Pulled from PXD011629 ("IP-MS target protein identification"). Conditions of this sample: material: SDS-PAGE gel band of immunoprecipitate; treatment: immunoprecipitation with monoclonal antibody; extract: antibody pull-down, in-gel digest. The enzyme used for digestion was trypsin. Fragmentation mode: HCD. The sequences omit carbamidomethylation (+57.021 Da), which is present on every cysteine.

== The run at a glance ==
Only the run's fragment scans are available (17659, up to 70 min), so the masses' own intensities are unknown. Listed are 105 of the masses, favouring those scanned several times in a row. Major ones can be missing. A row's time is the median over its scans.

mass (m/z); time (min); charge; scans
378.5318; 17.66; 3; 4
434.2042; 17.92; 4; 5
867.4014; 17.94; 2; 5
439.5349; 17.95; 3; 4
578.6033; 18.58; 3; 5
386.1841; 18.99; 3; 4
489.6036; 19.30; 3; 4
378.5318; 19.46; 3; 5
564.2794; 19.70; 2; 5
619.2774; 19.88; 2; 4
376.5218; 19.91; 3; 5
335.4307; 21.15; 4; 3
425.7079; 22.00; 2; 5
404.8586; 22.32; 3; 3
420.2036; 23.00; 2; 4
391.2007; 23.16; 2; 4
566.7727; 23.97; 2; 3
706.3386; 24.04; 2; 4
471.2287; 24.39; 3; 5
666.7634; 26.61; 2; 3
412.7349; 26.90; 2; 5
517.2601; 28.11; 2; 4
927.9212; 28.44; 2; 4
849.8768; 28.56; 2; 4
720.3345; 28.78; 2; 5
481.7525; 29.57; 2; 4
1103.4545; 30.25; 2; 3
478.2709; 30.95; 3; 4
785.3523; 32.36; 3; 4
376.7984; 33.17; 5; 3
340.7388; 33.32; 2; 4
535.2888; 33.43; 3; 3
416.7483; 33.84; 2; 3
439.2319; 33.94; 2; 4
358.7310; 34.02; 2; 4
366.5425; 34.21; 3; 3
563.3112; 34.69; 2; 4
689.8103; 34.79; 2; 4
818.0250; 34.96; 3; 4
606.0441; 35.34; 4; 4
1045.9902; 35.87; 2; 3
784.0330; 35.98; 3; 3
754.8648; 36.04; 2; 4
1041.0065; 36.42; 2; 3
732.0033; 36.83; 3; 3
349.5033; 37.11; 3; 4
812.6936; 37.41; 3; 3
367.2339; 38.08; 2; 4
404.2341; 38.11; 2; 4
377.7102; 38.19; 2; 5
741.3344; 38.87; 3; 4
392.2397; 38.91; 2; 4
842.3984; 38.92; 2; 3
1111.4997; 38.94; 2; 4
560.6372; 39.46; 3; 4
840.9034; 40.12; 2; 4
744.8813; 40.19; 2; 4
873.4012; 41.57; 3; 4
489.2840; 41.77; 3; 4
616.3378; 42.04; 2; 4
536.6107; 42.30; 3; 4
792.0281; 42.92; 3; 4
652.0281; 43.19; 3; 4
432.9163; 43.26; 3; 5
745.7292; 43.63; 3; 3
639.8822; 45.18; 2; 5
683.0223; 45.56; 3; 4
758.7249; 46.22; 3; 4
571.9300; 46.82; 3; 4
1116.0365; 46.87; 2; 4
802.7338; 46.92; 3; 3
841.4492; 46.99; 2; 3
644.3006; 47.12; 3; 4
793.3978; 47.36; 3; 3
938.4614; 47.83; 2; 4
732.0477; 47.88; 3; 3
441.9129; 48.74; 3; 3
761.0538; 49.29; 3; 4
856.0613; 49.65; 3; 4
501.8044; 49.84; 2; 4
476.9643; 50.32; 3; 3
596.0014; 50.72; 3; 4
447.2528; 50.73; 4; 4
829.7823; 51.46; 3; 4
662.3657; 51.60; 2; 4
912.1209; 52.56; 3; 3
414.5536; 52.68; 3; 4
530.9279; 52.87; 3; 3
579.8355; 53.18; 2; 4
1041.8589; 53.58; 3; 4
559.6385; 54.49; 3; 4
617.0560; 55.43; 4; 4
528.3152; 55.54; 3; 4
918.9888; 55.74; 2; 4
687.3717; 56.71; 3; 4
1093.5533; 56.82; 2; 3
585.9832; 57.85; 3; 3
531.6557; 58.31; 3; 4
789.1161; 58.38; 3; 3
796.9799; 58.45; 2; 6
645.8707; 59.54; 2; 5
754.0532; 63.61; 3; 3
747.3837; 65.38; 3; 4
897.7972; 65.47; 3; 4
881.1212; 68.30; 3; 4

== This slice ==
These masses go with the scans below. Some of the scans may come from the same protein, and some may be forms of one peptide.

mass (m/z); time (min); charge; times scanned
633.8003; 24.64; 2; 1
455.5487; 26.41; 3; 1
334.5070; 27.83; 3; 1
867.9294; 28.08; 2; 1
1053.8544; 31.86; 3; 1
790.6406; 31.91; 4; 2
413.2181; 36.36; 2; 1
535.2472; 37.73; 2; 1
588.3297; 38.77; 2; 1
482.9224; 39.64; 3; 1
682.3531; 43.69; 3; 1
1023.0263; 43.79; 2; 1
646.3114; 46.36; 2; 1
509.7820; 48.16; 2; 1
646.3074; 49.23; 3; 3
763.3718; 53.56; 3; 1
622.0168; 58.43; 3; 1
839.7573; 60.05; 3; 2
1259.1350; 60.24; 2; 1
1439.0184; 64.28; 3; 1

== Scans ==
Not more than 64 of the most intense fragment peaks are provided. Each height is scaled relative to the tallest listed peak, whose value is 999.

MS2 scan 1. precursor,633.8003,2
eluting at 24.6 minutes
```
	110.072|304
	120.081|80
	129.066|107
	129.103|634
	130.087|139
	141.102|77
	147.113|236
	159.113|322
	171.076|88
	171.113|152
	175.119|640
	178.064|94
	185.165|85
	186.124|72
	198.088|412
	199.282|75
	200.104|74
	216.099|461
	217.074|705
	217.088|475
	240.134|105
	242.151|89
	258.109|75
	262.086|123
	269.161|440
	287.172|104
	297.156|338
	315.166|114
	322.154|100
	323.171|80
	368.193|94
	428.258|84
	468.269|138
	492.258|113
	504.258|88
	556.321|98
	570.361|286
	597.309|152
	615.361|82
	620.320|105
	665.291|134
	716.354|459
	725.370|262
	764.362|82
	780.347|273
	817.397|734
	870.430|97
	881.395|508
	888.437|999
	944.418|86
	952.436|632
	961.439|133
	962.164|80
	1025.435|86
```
Fragment assignments: 129.066 is b2 | 175.119 is y1 | 198.088 is b3-H2O | 216.099 is b3 | 287.172 is a4 | 297.156 is b4-H2O | 315.166 is b4 | 322.154 is y2 | 368.193 is b5-H2O | 492.258 is y4 | 556.321 is y5-CH4SO | 620.320 is y5 | 716.354 is y6-CH4SO | 780.347 is y6 | 817.397 is y7-CH4SO | 881.395 is y7 | 888.437 is y8-CH4SO | 952.436 is y8
Proposed peptide: AGSVATCQAVM(ox)R [0.99]
Protein: Pre-mRNA-processing factor 6 (PRPF6, O94906, Homo sapiens)

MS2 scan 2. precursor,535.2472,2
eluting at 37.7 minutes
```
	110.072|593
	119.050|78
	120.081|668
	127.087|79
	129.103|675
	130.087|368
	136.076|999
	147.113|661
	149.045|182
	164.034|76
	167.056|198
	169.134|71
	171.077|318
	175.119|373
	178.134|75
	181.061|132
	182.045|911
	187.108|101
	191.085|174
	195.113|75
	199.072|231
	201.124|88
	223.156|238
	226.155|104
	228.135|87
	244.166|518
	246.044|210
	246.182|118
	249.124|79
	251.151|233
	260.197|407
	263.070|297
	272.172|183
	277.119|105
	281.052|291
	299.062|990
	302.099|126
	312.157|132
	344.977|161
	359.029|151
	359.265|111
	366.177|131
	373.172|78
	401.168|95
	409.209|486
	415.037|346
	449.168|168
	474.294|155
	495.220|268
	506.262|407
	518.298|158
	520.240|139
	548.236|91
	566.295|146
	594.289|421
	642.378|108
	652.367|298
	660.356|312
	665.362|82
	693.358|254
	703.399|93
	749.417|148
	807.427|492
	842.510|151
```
Fragment assignments: 120.081 is immonium F | 129.103 is y1-H2O | 130.087 is y1-NH3 | 147.113 is y1 | 199.072 is b2-CH4SO | 260.197 is y2 | 263.070 is b2 | 302.099 is internal GED | 359.265 is y3 | 401.168 is internal GEDV | 449.168 is internal FGED | 474.294 is y4 | 660.356 is y6 | 807.427 is y7
Proposed peptide: DM(ox)FGEDVLK [0.99]
Protein: GTPase IMAP family member 1 (GIMAP1, Q8WWP7, Homo sapiens)
Further peaks fit a co-eluting peptide: HIDEVVYPPPVDPK (3+), giving 244.166 is y2 | 251.151 is b2 | 366.177 is b3 | 495.220 is b4 | 594.289 is b5 | 652.367 is y6 | 693.358 is b6 | 749.417 is y7

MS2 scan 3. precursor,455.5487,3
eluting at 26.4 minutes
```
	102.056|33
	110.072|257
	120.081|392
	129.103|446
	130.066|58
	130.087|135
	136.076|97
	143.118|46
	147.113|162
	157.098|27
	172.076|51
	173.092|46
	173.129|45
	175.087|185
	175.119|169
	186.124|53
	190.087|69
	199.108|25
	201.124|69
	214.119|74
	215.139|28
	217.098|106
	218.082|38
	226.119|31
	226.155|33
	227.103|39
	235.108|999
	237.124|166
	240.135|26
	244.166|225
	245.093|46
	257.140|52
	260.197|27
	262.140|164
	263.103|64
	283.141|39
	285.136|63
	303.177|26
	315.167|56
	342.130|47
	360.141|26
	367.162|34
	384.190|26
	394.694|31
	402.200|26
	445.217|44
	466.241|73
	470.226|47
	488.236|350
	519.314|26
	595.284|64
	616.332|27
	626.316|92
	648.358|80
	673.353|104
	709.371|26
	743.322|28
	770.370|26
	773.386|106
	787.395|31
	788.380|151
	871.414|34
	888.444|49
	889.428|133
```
Fragment assignments: 102.056 is immonium E | 120.081 is immonium F | 129.103 is y1-H2O | 130.087 is y1-NH3 | 147.113 is y1 | 157.098 is internal GV | 173.129 is internal VT-CO | 186.124 is internal GK | 199.108 is internal PE-CO | 201.124 is internal VT | 214.119 is internal GGV | 226.155 is internal KP | 227.103 is internal PE | 235.108 is a2 | 245.093 is b2-H2O | 262.140 is y2 | 263.103 is b2 | 315.167 is internal GGVT | 342.130 is internal PED | 394.694 is y7²⁺ | 402.200 is internal TN(deam)GK | 445.217 is y8²⁺ | 470.226 is y4-H2O | 488.236 is y4 | 616.332 is y5 | 673.353 is y6 | 770.370 is y7-H2O | 788.380 is y7 | 871.414 is y8-H2O | 889.428 is y8
Proposed peptide: DFGGVTN(deam)GKPEDK [0.99]
Protein: Complex I assembly factor ACAD9, mitochondrial (ACAD9, Q9H845, Homo sapiens)

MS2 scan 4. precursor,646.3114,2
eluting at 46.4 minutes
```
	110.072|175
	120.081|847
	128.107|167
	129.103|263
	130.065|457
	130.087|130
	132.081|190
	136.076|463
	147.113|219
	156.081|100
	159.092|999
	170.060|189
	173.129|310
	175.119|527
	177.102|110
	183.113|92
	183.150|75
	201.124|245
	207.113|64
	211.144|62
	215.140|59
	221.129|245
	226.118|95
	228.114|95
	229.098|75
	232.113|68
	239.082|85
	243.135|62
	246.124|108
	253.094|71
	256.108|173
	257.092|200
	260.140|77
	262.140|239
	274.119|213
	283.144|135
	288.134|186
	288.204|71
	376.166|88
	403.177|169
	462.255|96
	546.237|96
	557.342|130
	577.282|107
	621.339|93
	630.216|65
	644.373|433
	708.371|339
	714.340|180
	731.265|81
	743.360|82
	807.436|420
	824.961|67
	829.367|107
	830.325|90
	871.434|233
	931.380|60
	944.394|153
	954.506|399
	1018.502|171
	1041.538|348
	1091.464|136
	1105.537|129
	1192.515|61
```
Fragment assignments: 120.081 is immonium F | 136.076 is immonium Y | 159.092 is immonium W | 175.119 is y1 | 246.124 is a2 | 256.108 is b2-H2O | 274.119 is b2 | 288.204 is y2 | 403.177 is b3-H2O | 557.342 is y5-CH4SO | 621.339 is y5 | 644.373 is y6-CH4SO | 708.371 is y6 | 807.436 is y7-CH4SO | 871.434 is y7 | 954.506 is y8-CH4SO | 1018.502 is y8 | 1041.538 is y9-CH4SO | 1105.537 is y9
Proposed peptide: WSFYSSM(ox)VIR [0.99]
Protein: MHC class II regulatory factor RFX1 (RFX1, P22670, Homo sapiens) (or a close relative)

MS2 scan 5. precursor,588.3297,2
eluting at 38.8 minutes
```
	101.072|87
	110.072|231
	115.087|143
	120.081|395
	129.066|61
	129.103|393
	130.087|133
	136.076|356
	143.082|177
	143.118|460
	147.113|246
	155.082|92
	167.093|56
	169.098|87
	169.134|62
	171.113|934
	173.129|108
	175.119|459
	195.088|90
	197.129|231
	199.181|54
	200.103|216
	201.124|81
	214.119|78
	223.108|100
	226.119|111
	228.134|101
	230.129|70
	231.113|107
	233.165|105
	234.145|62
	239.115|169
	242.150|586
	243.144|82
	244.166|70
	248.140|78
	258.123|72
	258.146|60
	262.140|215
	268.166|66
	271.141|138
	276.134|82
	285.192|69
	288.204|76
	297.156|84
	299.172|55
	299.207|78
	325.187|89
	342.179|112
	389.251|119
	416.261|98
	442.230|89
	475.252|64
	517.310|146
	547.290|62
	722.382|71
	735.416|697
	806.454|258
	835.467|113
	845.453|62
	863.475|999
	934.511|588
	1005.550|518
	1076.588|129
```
Fragment assignments: 101.072 is immonium Q | 115.087 is internal AA-CO | 120.081 is immonium F | 129.066 is internal AG | 143.082 is internal AA | 143.118 is a2 | 171.113 is b2 | 175.119 is y1 | 200.103 is internal AQ | 214.119 is internal AAA | 242.150 is b3 | 271.141 is internal AAAG | 276.134 is internal GAF | 288.204 is y2 | 389.251 is y3 | 517.310 is y4 | 735.416 is y6 | 806.454 is y7 | 863.475 is y8 | 934.511 is y9 | 1005.550 is y10 | 1076.588 is y11
Proposed peptide: VAAAGAFAQTLR [0.99]
Protein: MHC class II regulatory factor RFX1 (RFX1, P22670, Homo sapiens)

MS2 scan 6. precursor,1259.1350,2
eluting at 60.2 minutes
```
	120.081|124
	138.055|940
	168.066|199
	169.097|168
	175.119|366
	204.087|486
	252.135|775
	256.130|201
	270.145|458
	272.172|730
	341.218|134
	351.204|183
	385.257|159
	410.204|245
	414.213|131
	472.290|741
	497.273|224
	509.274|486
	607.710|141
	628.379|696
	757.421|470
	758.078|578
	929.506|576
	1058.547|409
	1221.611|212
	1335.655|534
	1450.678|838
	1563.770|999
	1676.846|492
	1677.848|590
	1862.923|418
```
Fragment assignments: 169.097 is internal PA | 175.119 is y1 | 252.135 is internal PAT-H2O | 256.130 is b3 | 270.145 is internal PAT | 272.172 is y2 | 385.257 is y3 | 410.204 is b5-H2O | 414.213 is internal VQW | 472.290 is y4 | 497.273 is internal PATVQ | 509.274 is b6-H2O | 628.379 is y6 | 757.421 is y7 | 929.506 is y9 | 1058.547 is y10 | 1221.611 is y11 | 1335.655 is y12 | 1450.678 is y13 | 1563.770 is y14 | 1676.846 is y15 | 1677.848 is y15 iso1 | 1862.923 is y16
Proposed peptide: ASPATVQWLLDNYETAEGVSLPR [0.99]
Protein: MHC class II regulatory factor RFX1 (RFX1, P22670, Homo sapiens)

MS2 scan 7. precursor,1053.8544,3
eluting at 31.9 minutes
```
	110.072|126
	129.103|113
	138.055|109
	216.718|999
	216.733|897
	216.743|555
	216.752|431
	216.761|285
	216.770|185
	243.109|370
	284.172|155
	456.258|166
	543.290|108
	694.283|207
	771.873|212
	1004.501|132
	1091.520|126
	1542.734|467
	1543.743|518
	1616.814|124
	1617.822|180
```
Fragment assignments: 110.072 is immonium H | 129.103 is y1-H2O | 243.109 is b3 | 771.873 is y15²⁺ | 1004.501 is y10 | 1091.520 is y11 | 1542.734 is y15 | 1543.743 is y15 iso1 | 1616.814 is b16 | 1617.822 is b16 iso1
Proposed peptide: GGQVSLTVHGTQQVHSPPEQSPVQANSSSSK with an M+1 precursor [0.60]
Protein: MHC class II regulatory factor RFX1 (RFX1, P22670, Homo sapiens), if the peptide is right

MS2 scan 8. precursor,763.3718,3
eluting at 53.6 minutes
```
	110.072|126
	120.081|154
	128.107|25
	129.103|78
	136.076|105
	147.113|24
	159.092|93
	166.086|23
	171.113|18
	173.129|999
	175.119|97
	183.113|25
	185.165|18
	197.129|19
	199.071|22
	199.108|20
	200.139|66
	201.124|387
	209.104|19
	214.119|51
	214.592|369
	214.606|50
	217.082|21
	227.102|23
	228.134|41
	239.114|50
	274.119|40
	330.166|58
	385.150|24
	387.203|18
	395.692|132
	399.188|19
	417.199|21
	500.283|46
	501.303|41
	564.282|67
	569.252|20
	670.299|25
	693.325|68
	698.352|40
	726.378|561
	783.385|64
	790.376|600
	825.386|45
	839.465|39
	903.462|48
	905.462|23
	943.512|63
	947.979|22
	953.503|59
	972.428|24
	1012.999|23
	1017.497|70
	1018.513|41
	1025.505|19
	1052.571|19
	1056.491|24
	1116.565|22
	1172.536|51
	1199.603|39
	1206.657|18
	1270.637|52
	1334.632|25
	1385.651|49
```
Fragment assignments: 110.072 is immonium H | 159.092 is immonium W | 173.129 is a2 | 175.119 is y1 | 183.113 is b2-H2O | 199.071 is internal ES-H2O | 199.108 is internal PE-CO | 200.139 is internal NI-CO | 201.124 is b2 | 209.104 is internal HA | 214.119 is internal VN | 217.082 is internal ES | 227.102 is internal PE | 228.134 is internal NI | 239.114 is internal TH | 274.119 is internal SW | 330.166 is b3 | 387.203 is internal SWL | 395.692 is y6²⁺ | 399.188 is b4-H2O | 417.199 is b4 | 500.283 is y4-CH4SO | 564.282 is y4 | 693.325 is y5 | 698.352 is b6-H2O | 726.378 is y6-CH4SO | 790.376 is y6 | 839.465 is y7-CH4SO | 903.462 is y7 | 953.503 is y8-CH4SO | 1017.497 is y8 | 1025.505 is b9 | 1052.571 is y9-CH4SO | 1116.565 is y9 | 1172.536 is b10 | 1199.603 is y10-CH4SO | 1385.651 is b12
Proposed peptide: SLESWLTHAM(ox)VNIPEEM(ox)LR [0.99]
Protein: MHC class II regulatory factor RFX1 (RFX1, P22670, Homo sapiens)

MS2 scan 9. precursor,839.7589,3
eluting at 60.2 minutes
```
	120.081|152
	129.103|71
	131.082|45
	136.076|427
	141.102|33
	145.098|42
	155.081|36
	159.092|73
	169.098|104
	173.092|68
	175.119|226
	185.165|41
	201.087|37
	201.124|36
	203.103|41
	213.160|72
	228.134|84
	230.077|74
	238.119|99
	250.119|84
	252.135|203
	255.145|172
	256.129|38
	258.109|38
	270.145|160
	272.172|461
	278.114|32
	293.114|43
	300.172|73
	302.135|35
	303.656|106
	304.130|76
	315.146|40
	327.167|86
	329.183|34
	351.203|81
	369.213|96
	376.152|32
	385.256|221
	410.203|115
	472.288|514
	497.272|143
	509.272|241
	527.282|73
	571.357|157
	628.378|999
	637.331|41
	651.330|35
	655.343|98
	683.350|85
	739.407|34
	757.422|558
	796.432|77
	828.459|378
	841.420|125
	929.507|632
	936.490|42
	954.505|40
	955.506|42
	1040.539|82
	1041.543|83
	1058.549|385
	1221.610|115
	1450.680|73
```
Same neutral mass as scan 6, in a different charge state and at about the same time. The peaks in common include scan 6's y3, y4, y6, y7, y9, y10, y11 and y13.
Fragment assignments: 131.082 is a2 | 136.076 is immonium Y | 141.102 is internal PA-CO | 145.098 is internal AT-CO | 155.081 is internal AT-H2O | 159.092 is immonium W | 169.098 is internal PA | 173.092 is internal AT | 175.119 is y1 | 201.087 is internal AE | 201.124 is internal TV | 228.134 is a3 | 230.077 is internal DN | 238.119 is b3-H2O | 250.119 is internal NY-CO | 252.135 is internal PAT-H2O | 255.145 is y2-NH3 | 256.129 is b3 | 258.109 is internal AEG | 270.145 is internal PAT | 272.172 is y2 | 278.114 is internal NY | 293.114 is internal YE | 300.172 is internal WL | 302.135 is internal ETA | 315.146 is internal QW | 327.167 is b4 | 329.183 is internal TVQ | 369.213 is internal PATV | 385.256 is y3 | 410.203 is b5-H2O | 472.288 is y4 | 497.272 is internal PATVQ | 509.272 is b6-H2O | 527.282 is b6 | 571.357 is y5 | 628.378 is y6 | 637.331 is b7-H2O | 655.343 is b7 | 683.350 is internal PATVQW | 739.407 is y7-H2O | 757.422 is y7 | 828.459 is y8 | 841.420 is b8 | 929.507 is y9 | 936.490 is b9-H2O | 954.505 is b9 | 955.506 is b9 iso1 | 1040.539 is y10-H2O | 1041.543 is y10-H2O iso1 | 1058.549 is y10 | 1221.610 is y11 | 1450.680 is y13
Proposed peptide: ASPATVQWLLDNYETAEGVSLPR [0.99]
Protein: MHC class II regulatory factor RFX1 (RFX1, P22670, Homo sapiens)

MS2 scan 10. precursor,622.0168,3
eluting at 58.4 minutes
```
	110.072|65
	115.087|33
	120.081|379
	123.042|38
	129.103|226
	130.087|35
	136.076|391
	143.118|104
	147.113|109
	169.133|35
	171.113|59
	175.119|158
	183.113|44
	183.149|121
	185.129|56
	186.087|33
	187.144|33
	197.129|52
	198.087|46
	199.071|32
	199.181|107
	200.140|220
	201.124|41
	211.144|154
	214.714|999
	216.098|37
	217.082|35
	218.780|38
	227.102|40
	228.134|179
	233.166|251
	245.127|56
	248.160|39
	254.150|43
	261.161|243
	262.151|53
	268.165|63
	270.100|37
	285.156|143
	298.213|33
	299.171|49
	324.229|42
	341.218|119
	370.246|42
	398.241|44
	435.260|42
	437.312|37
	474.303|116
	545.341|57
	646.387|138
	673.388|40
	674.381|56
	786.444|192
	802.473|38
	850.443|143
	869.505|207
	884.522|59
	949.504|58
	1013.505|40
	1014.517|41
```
Fragment assignments: 136.076 is immonium Y | 143.118 is a2 | 171.113 is b2 | 175.119 is y1 | 245.127 is y2-NH3 | 262.151 is y2 | 285.156 is b3 | 299.171 is internal ANI | 341.218 is internal NIL | 370.246 is a4 | 398.241 is b4 | 474.303 is y4 | 545.341 is y5 | 646.387 is y6 | 786.444 is y8-CH4SO | 850.443 is y8 | 949.504 is y9-CH4SO | 1013.505 is y9 | 1014.517 is y9 iso1
Proposed peptide: VANILINLYGM(ox)TAVLSR [0.99]
Protein: Complex I assembly factor ACAD9, mitochondrial (ACAD9, Q9H845, Homo sapiens)

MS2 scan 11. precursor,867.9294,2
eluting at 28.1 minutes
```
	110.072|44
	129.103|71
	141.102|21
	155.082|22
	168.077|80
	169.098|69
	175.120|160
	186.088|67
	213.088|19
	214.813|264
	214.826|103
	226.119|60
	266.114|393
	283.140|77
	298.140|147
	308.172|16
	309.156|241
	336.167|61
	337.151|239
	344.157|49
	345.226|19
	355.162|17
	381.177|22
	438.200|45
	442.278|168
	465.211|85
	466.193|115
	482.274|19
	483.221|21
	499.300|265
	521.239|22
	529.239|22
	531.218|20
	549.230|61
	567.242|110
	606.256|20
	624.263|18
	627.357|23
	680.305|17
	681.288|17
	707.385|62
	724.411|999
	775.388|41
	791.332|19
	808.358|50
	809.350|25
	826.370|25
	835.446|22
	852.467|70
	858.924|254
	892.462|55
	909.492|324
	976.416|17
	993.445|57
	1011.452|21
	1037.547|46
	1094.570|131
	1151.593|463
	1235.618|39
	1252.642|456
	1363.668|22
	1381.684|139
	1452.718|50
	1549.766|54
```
Fragment assignments: 141.102 is internal PA-CO | 155.082 is internal GP | 168.077 is b2-H2O | 169.098 is internal PA | 175.120 is y1 | 186.088 is b2 | 226.119 is internal QP | 266.114 is b3-NH3 | 283.140 is b3 | 298.140 is internal PAE | 336.167 is b4-H2O | 337.151 is b4-NH3 | 344.157 is internal TGGQ | 345.226 is y3 | 355.162 is internal GPAE | 442.278 is y4 | 465.211 is b5-H2O | 466.193 is b5-NH3 | 482.274 is y5-NH3 | 483.221 is b5 | 499.300 is y5 | 567.242 is b6-NH3 | 624.263 is b7-NH3 | 627.357 is y6 | 680.305 is b8-H2O | 681.288 is b8-NH3 | 707.385 is y7-NH3 | 724.411 is y7 | 775.388 is y16²⁺ | 808.358 is b9-H2O | 809.350 is b9-NH3 | 826.370 is b9 | 835.446 is y8-NH3 | 852.467 is y8 | 858.924 is precursor-H2O²⁺ | 892.462 is y9-NH3 | 909.492 is y9 | 993.445 is b11-H2O | 1011.452 is b11 | 1037.547 is y10 | 1094.570 is y11 | 1151.593 is y12 | 1235.618 is y13-NH3 | 1252.642 is y13 | 1363.668 is y14-H2O | 1381.684 is y14 | 1452.718 is y15 | 1549.766 is y16
Proposed peptide: QGPAETGGQGQPQGPGLR [0.99]
Protein: Protein SCO2 homolog, mitochondrial (SCO2, O43819, Homo sapiens)

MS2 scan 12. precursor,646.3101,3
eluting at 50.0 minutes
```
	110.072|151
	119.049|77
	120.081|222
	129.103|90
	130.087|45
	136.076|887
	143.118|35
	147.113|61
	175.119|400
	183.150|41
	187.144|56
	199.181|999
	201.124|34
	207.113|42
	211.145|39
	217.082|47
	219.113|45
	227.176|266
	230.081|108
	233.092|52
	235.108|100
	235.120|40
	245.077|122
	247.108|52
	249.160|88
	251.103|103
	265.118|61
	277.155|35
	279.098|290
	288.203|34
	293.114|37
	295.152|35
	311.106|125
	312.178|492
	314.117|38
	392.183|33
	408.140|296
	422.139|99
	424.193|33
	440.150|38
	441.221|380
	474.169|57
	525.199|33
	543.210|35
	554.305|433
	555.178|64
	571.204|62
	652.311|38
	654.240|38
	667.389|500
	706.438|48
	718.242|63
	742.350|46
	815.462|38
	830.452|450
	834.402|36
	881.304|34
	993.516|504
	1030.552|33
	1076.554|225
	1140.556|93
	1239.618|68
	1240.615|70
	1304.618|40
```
Fragment assignments: 110.072 is immonium H | 136.076 is immonium Y | 175.119 is y1 | 199.181 is a2 | 217.082 is internal DE-CO | 227.176 is b2 | 245.077 is internal DE | 249.160 is internal LY-CO | 251.103 is internal YD-CO | 265.118 is internal EY-CO | 277.155 is internal LY | 279.098 is internal YD | 293.114 is internal EY | 295.152 is y2-NH3 | 311.106 is internal YM(ox) | 312.178 is y2 | 392.183 is internal LYD | 408.140 is internal YDE | 422.139 is internal EYM(ox)-H2O | 424.193 is y3-NH3 | 440.150 is internal EYM(ox) | 441.221 is y3 | 474.169 is internal YM(ox)Y | 554.305 is y4 | 555.178 is internal DEYM(ox) | 571.204 is internal YDEY | 652.311 is y9²⁺ | 667.389 is y5 | 830.452 is y6 | 993.516 is y7 | 1076.554 is y8-CH4SO | 1140.556 is y8 | 1239.618 is y9-CH4SO | 1240.615 is y9-CH4SO iso1
Proposed peptide: LLYDEYM(ox)YYLIEHR [0.99]
Protein: MHC class II regulatory factor RFX1 (RFX1, P22670, Homo sapiens)

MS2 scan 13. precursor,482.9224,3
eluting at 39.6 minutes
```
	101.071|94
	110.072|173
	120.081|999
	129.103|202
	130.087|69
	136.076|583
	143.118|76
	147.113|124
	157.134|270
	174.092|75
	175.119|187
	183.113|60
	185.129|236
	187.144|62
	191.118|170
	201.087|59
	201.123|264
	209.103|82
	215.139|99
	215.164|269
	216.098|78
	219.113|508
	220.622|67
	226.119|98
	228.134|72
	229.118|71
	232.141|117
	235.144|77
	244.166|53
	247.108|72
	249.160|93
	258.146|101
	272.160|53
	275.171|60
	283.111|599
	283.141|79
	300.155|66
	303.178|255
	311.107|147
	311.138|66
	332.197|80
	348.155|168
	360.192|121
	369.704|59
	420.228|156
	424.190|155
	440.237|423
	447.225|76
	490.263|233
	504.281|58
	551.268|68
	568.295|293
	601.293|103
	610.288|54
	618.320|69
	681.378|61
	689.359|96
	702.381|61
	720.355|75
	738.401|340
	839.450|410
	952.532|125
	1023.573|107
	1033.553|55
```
Fragment assignments: 101.071 is immonium Q | 110.072 is immonium H | 136.076 is immonium Y | 157.134 is internal IA-CO | 175.119 is y1 | 185.129 is internal IA | 187.144 is internal LT-CO | 209.103 is internal HA | 215.139 is internal LT | 220.622 is y4²⁺ | 232.141 is y2 | 247.108 is b2-CH4SO | 272.160 is internal LTG | 283.111 is a2 | 303.178 is y3 | 311.107 is b2 | 360.192 is b3-CH4SO | 369.704 is y7²⁺ | 420.228 is y8²⁺ | 424.190 is b3 | 440.237 is y4 | 551.268 is y5-NH3 | 568.295 is y5 | 681.378 is y6 | 702.381 is b7-CH4SO | 738.401 is y7 | 839.450 is y8 | 952.532 is y9 | 1023.573 is y10
Proposed peptide: M(ox)YIALTGLQHAGR [0.99]
Protein: Complex I assembly factor ACAD9, mitochondrial (ACAD9, Q9H845, Homo sapiens)

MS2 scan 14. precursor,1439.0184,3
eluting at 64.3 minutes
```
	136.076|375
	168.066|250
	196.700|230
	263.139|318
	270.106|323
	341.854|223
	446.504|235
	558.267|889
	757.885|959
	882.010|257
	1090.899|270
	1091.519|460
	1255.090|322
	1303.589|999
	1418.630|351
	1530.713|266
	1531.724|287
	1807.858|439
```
Fragment assignments: 136.076 is immonium Y | 263.139 is b2 | 558.267 is y4 | 1091.519 is y9 | 1303.589 is y11 | 1418.630 is y12 | 1531.724 is y13 | 1807.858 is y15
Proposed peptide: VYYNAGPKDEDQDYIVDHSIAIYLLN(deam)PDGLFTDYYGR with an M+1 precursor [0.35] / VYYNAGPKDEDQDYIVDHSIAIYLLNPDGLFTDYYGR with an M+2 precursor [0.20]
The 1 Da shift has two readings: isotope or deamidation.
Protein: Protein SCO2 homolog, mitochondrial (SCO2, O43819, Homo sapiens), if the peptide is right

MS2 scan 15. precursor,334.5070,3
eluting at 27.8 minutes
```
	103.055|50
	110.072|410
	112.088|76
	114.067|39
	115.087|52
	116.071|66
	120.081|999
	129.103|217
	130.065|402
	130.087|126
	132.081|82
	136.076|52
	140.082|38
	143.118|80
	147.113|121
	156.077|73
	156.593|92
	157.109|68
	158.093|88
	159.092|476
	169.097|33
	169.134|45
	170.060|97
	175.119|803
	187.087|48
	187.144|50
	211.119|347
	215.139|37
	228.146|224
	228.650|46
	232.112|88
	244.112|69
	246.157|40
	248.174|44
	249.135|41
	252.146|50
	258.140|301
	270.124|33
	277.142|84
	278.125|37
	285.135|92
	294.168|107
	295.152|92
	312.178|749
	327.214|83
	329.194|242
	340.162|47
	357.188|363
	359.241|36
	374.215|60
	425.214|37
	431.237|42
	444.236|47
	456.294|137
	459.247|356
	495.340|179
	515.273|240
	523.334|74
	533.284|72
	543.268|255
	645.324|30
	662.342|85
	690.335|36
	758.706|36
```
Fragment assignments: 110.072 is immonium H | 112.088 is immonium R-NH3 | 120.081 is immonium F | 156.593 is y2²⁺ | 157.109 is y1-H2O | 158.093 is y1-NH3 | 159.092 is immonium W | 175.119 is y1 | 211.119 is b2-NH3 | 228.146 is b2 | 285.135 is internal FH | 294.168 is y2-H2O | 295.152 is y2-NH3 | 312.178 is y2 | 329.194 is a3 | 340.162 is b3-NH3 | 357.188 is b3 | 459.247 is y3 | 515.273 is a4 | 543.268 is b4 | 645.324 is y4 | 662.342 is a5 | 690.335 is b5
Proposed peptide: AREWFHR [0.99]
Protein: Pre-mRNA-processing factor 6 (PRPF6, O94906, Homo sapiens)

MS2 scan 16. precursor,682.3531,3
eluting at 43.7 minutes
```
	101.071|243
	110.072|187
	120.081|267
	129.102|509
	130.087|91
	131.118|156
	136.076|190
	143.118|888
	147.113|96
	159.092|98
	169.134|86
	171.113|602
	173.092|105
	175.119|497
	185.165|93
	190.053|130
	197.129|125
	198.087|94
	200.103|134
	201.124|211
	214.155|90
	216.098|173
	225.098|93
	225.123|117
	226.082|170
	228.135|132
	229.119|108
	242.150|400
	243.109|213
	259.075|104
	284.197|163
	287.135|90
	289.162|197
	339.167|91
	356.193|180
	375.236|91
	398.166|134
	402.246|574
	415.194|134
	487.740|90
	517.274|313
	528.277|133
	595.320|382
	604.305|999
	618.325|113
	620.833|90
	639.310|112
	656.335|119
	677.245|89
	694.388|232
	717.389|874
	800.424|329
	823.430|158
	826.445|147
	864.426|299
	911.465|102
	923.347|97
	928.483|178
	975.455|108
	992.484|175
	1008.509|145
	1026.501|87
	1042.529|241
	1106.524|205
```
Fragment assignments: 101.071 is immonium Q | 143.118 is a2 | 171.113 is b2 | 173.092 is internal TA | 175.119 is y1 | 198.087 is internal NT-H2O | 200.103 is internal AQ | 201.124 is internal LS | 214.155 is internal LQ-CO | 216.098 is internal NT | 228.135 is internal IN | 229.119 is internal DL | 242.150 is internal LQ | 243.109 is internal QN | 284.197 is b3 | 287.135 is internal NTA | 289.162 is y2 | 356.193 is internal LQN | 402.246 is y3 | 415.194 is internal QNTA | 487.740 is y8-H2O²⁺ | 517.274 is y4 | 604.305 is y5 | 717.389 is y6 | 800.424 is y7-CH4SO | 826.445 is b8 | 864.426 is y7 | 928.483 is y8-CH4SO | 975.455 is y8-NH3 | 992.484 is y8 | 1042.529 is y9-CH4SO | 1106.524 is y9
Proposed peptide: AVLQNTAQINQM(ox)LSDLNR [0.99]
Protein: MHC class II regulatory factor RFX1 (RFX1, P22670, Homo sapiens)

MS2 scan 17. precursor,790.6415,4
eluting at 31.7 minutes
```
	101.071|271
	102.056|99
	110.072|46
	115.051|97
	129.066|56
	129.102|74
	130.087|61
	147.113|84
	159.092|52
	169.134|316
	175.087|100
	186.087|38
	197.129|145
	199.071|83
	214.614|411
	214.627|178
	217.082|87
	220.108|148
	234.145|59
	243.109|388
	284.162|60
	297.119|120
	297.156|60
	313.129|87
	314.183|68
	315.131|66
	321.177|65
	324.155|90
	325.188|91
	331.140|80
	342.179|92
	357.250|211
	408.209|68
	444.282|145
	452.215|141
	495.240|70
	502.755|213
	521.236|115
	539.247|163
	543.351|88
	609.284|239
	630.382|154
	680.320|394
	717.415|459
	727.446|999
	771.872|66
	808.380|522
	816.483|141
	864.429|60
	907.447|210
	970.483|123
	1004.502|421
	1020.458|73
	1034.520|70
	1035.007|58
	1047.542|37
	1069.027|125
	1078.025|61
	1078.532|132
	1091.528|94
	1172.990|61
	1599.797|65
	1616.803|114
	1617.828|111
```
Fragment assignments: 101.071 is immonium Q | 102.056 is immonium E | 110.072 is immonium H | 115.051 is b2 | 129.102 is y1-H2O | 130.087 is y1-NH3 | 147.113 is y1 | 234.145 is y2 | 243.109 is b3 | 284.162 is internal SPV | 314.183 is a4 | 321.177 is y3 | 324.155 is internal PPE | 325.188 is internal PVQ | 342.179 is b4 | 408.209 is y4 | 452.215 is internal PPEQ | 495.240 is y5 | 502.755 is y10²⁺ | 539.247 is internal PPEQS | 609.284 is y6 | 680.320 is y7 | 771.872 is y15²⁺ | 808.380 is y8 | 907.447 is y9 | 970.483 is b19²⁺ | 1004.502 is y10 | 1034.520 is b20²⁺ | 1069.027 is b21-H2O²⁺ | 1078.025 is b21²⁺ | 1078.532 is b21²⁺ iso1 | 1091.528 is y11 | 1599.797 is b16-NH3 | 1616.803 is b16
Proposed peptide: GGQVSLTVHGTQQVHSPPEQSPVQANSSSSK with an M+1 precursor [0.99]
Protein: MHC class II regulatory factor RFX1 (RFX1, P22670, Homo sapiens)

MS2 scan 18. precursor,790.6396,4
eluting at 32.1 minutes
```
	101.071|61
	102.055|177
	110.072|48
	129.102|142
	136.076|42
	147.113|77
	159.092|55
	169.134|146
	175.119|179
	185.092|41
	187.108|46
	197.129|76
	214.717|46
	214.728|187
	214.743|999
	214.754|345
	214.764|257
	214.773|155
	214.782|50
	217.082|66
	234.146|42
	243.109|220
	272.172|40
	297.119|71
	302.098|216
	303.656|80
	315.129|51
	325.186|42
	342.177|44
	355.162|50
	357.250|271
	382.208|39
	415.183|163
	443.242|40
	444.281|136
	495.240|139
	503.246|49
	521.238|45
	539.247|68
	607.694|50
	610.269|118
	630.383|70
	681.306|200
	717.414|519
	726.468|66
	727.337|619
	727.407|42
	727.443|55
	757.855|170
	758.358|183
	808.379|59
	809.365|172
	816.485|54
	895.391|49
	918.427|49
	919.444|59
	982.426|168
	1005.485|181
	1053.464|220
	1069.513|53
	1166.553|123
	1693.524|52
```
Fragment assignments: 101.071 is immonium Q | 102.055 is immonium E | 110.072 is immonium H | 129.102 is y1-H2O | 147.113 is y1 | 234.146 is y2 | 243.109 is b3 | 342.177 is b4 | 495.240 is y5 | 503.246 is y10²⁺ | 610.269 is y6 | 681.306 is y7 | 809.365 is y8 | 1005.485 is y10 | 1069.513 is b21-NH3²⁺
Proposed peptide: GGQVSLTVHGTQQVHSPPEQSPVQAN(deam)SSSSK [0.90]
Protein: MHC class II regulatory factor RFX1 (RFX1, P22670, Homo sapiens)

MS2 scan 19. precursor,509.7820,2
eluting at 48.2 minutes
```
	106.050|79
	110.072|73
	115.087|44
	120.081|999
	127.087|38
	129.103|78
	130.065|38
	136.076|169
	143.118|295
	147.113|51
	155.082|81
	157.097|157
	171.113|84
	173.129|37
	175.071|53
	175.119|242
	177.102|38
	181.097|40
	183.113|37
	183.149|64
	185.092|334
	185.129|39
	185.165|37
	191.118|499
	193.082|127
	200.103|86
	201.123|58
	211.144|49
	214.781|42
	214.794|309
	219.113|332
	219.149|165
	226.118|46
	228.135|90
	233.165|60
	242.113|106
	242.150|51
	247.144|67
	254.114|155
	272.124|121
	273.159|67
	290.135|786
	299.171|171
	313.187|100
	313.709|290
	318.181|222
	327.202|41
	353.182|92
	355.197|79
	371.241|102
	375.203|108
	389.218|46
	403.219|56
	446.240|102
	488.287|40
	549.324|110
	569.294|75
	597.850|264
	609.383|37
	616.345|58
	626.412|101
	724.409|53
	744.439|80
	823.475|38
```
Fragment assignments: 106.050 is y1 | 120.081 is immonium F | 143.118 is a2 | 171.113 is b2 | 175.071 is y2-H2O | 193.082 is y2 | 272.124 is y3-H2O | 290.135 is y3 | 299.171 is internal VQA | 313.187 is internal QAL | 318.181 is b3 | 375.203 is internal FVQ | 403.219 is y4 | 446.240 is internal FVQA | 488.287 is internal LFVQ | 616.345 is b6
Proposed peptide: GLFVQALPSS [0.98]
Protein: MHC class II regulatory factor RFX1 (RFX1, P22670, Homo sapiens)

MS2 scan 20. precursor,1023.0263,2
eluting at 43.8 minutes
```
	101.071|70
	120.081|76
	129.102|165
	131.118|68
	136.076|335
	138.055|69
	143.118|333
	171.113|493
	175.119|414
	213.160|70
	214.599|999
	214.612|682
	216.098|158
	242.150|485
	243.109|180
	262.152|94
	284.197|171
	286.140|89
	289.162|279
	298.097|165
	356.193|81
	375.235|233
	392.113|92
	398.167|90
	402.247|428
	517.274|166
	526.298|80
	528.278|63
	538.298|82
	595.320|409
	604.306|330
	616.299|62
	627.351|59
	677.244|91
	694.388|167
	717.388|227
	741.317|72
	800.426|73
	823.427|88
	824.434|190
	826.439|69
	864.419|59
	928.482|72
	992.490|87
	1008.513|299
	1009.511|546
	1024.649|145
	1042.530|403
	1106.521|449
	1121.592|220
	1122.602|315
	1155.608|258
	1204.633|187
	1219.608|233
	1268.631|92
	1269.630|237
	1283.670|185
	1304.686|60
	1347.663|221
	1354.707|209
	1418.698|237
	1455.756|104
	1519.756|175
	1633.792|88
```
The same neutral mass as scan 16, at another charge and at about the same time. Shared peaks include that scan's y2, y3, y4, y5, y6, y7, y8 and y9.
Fragment assignments: 101.071 is immonium Q | 143.118 is a2 | 171.113 is b2 | 175.119 is y1 | 284.197 is b3 | 289.162 is y2 | 356.193 is internal LQN | 402.247 is y3 | 517.274 is y4 | 526.298 is b5 | 604.306 is y5 | 627.351 is b6 | 717.388 is y6 | 800.426 is y7-CH4SO | 826.439 is b8 | 864.419 is y7 | 928.482 is y8-CH4SO | 992.490 is y8 | 1042.530 is y9-CH4SO | 1106.521 is y9 | 1155.608 is y10-CH4SO | 1219.608 is y10 | 1283.670 is y11-CH4SO | 1347.663 is y11 | 1354.707 is y12-CH4SO | 1418.698 is y12 | 1455.756 is y13-CH4SO | 1519.756 is y13 | 1633.792 is y14
Proposed peptide: AVLQNTAQINQM(ox)LSDLNR [0.99]
Protein: MHC class II regulatory factor RFX1 (RFX1, P22670, Homo sapiens)
Further peaks fit a co-eluting peptide: VADEM(ox)DVM(ox)LGQEVGYSIR (2+), giving 286.140 is b3 | 375.235 is y3 | 538.298 is y4 | 595.320 is y5 | 677.244 is b6 | 694.388 is y6 | 823.427 is y7 | 1008.513 is y9 | 1121.592 is y10 | 1268.631 is y11

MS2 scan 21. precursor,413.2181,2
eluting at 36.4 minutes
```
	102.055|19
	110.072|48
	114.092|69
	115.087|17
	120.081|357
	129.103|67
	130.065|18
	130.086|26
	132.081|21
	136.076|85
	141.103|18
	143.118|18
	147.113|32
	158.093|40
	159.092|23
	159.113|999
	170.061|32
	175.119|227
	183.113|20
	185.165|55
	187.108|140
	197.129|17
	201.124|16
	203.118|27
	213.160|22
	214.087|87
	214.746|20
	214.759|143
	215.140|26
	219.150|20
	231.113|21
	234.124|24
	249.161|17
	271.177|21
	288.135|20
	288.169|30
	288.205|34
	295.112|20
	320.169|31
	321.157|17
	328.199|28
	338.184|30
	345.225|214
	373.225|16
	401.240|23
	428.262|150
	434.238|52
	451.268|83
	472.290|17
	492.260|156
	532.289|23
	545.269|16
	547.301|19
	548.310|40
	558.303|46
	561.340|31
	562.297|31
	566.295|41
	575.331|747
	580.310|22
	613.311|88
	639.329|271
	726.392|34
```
Fragment assignments: 120.081 is immonium F | 158.093 is y1-NH3 | 159.113 is a2 | 175.119 is y1 | 187.108 is b2 | 271.177 is y2-NH3 | 288.169 is y5-CH4SO²⁺ | 288.205 is y2 | 295.112 is internal FM(ox) | 320.169 is y5²⁺ | 328.199 is y3-NH3 | 345.225 is y3 | 428.262 is y4-CH4SO | 492.260 is y4 | 575.331 is y5-CH4SO | 639.329 is y5
Proposed peptide: SVFM(ox)GLR [0.98]
Protein: MHC class II regulatory factor RFX1 (RFX1, P22670, Homo sapiens) (or a close relative)

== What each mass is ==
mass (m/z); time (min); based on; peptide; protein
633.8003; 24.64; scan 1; AGSVATCQAVM(ox)R; PRPF6
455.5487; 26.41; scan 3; DFGGVTN(deam)GKPEDK; ACAD9
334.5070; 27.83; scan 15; AREWFHR; PRPF6
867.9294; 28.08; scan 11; QGPAETGGQGQPQGPGLR; SCO2
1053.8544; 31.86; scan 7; GGQVSLTVHGTQQVHSPPEQSPVQANSSSSK with an M+1 precursor (uncertain); RFX1, if the peptide is right
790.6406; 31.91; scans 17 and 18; GGQVSLTVHGTQQVHSPPEQSPVQANSSSSK with an M+1 precursor; RFX1
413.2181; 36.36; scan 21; SVFM(ox)GLR; RFX1 (or a close relative)
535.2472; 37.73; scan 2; DM(ox)FGEDVLK; GIMAP1
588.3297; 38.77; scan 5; VAAAGAFAQTLR; RFX1
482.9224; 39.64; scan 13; M(ox)YIALTGLQHAGR; ACAD9
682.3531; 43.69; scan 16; AVLQNTAQINQM(ox)LSDLNR; RFX1
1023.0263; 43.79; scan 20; AVLQNTAQINQM(ox)LSDLNR; RFX1
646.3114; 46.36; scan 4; WSFYSSM(ox)VIR; RFX1 (or a close relative)
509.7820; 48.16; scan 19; GLFVQALPSS; RFX1
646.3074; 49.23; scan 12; LLYDEYM(ox)YYLIEHR; RFX1
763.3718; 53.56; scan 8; SLESWLTHAM(ox)VNIPEEM(ox)LR; RFX1
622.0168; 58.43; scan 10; VANILINLYGM(ox)TAVLSR; ACAD9
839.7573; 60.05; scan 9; ASPATVQWLLDNYETAEGVSLPR; RFX1
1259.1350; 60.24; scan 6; ASPATVQWLLDNYETAEGVSLPR; RFX1
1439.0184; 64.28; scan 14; VYYNAGPKDEDQDYIVDHSIAIYLLN(deam)PDGLFTDYYGR with an M+1 precursor (only a guess); SCO2, if the peptide is right

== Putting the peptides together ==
- Scans 1 and 15: 2 peptides of Pre-mRNA-processing factor 6 (PRPF6, O94906, Homo sapiens). These scans cover residues 516-527 and 860-866 of its 941 residues.
- Scans 3, 10 and 13: 3 peptides of Complex I assembly factor ACAD9, mitochondrial (ACAD9, Q9H845, Homo sapiens). These scans cover residues 250-262, 434-446 and 533-549 of its 621 residues.
- Scans 4, 5, 6, 8, 9, 12, 16, 17, 18, 19, 20 and 21: 9 peptides of MHC class II regulatory factor RFX1 (RFX1, P22670, Homo sapiens). These scans cover residues 189-219, 434-456, 486-492, 717-735, 738-749, 763-780, 853-862, 880-893 and 970-979 of its 979 residues. 2 of the peptides could also come from a close relative. Scan 7 may belong here too.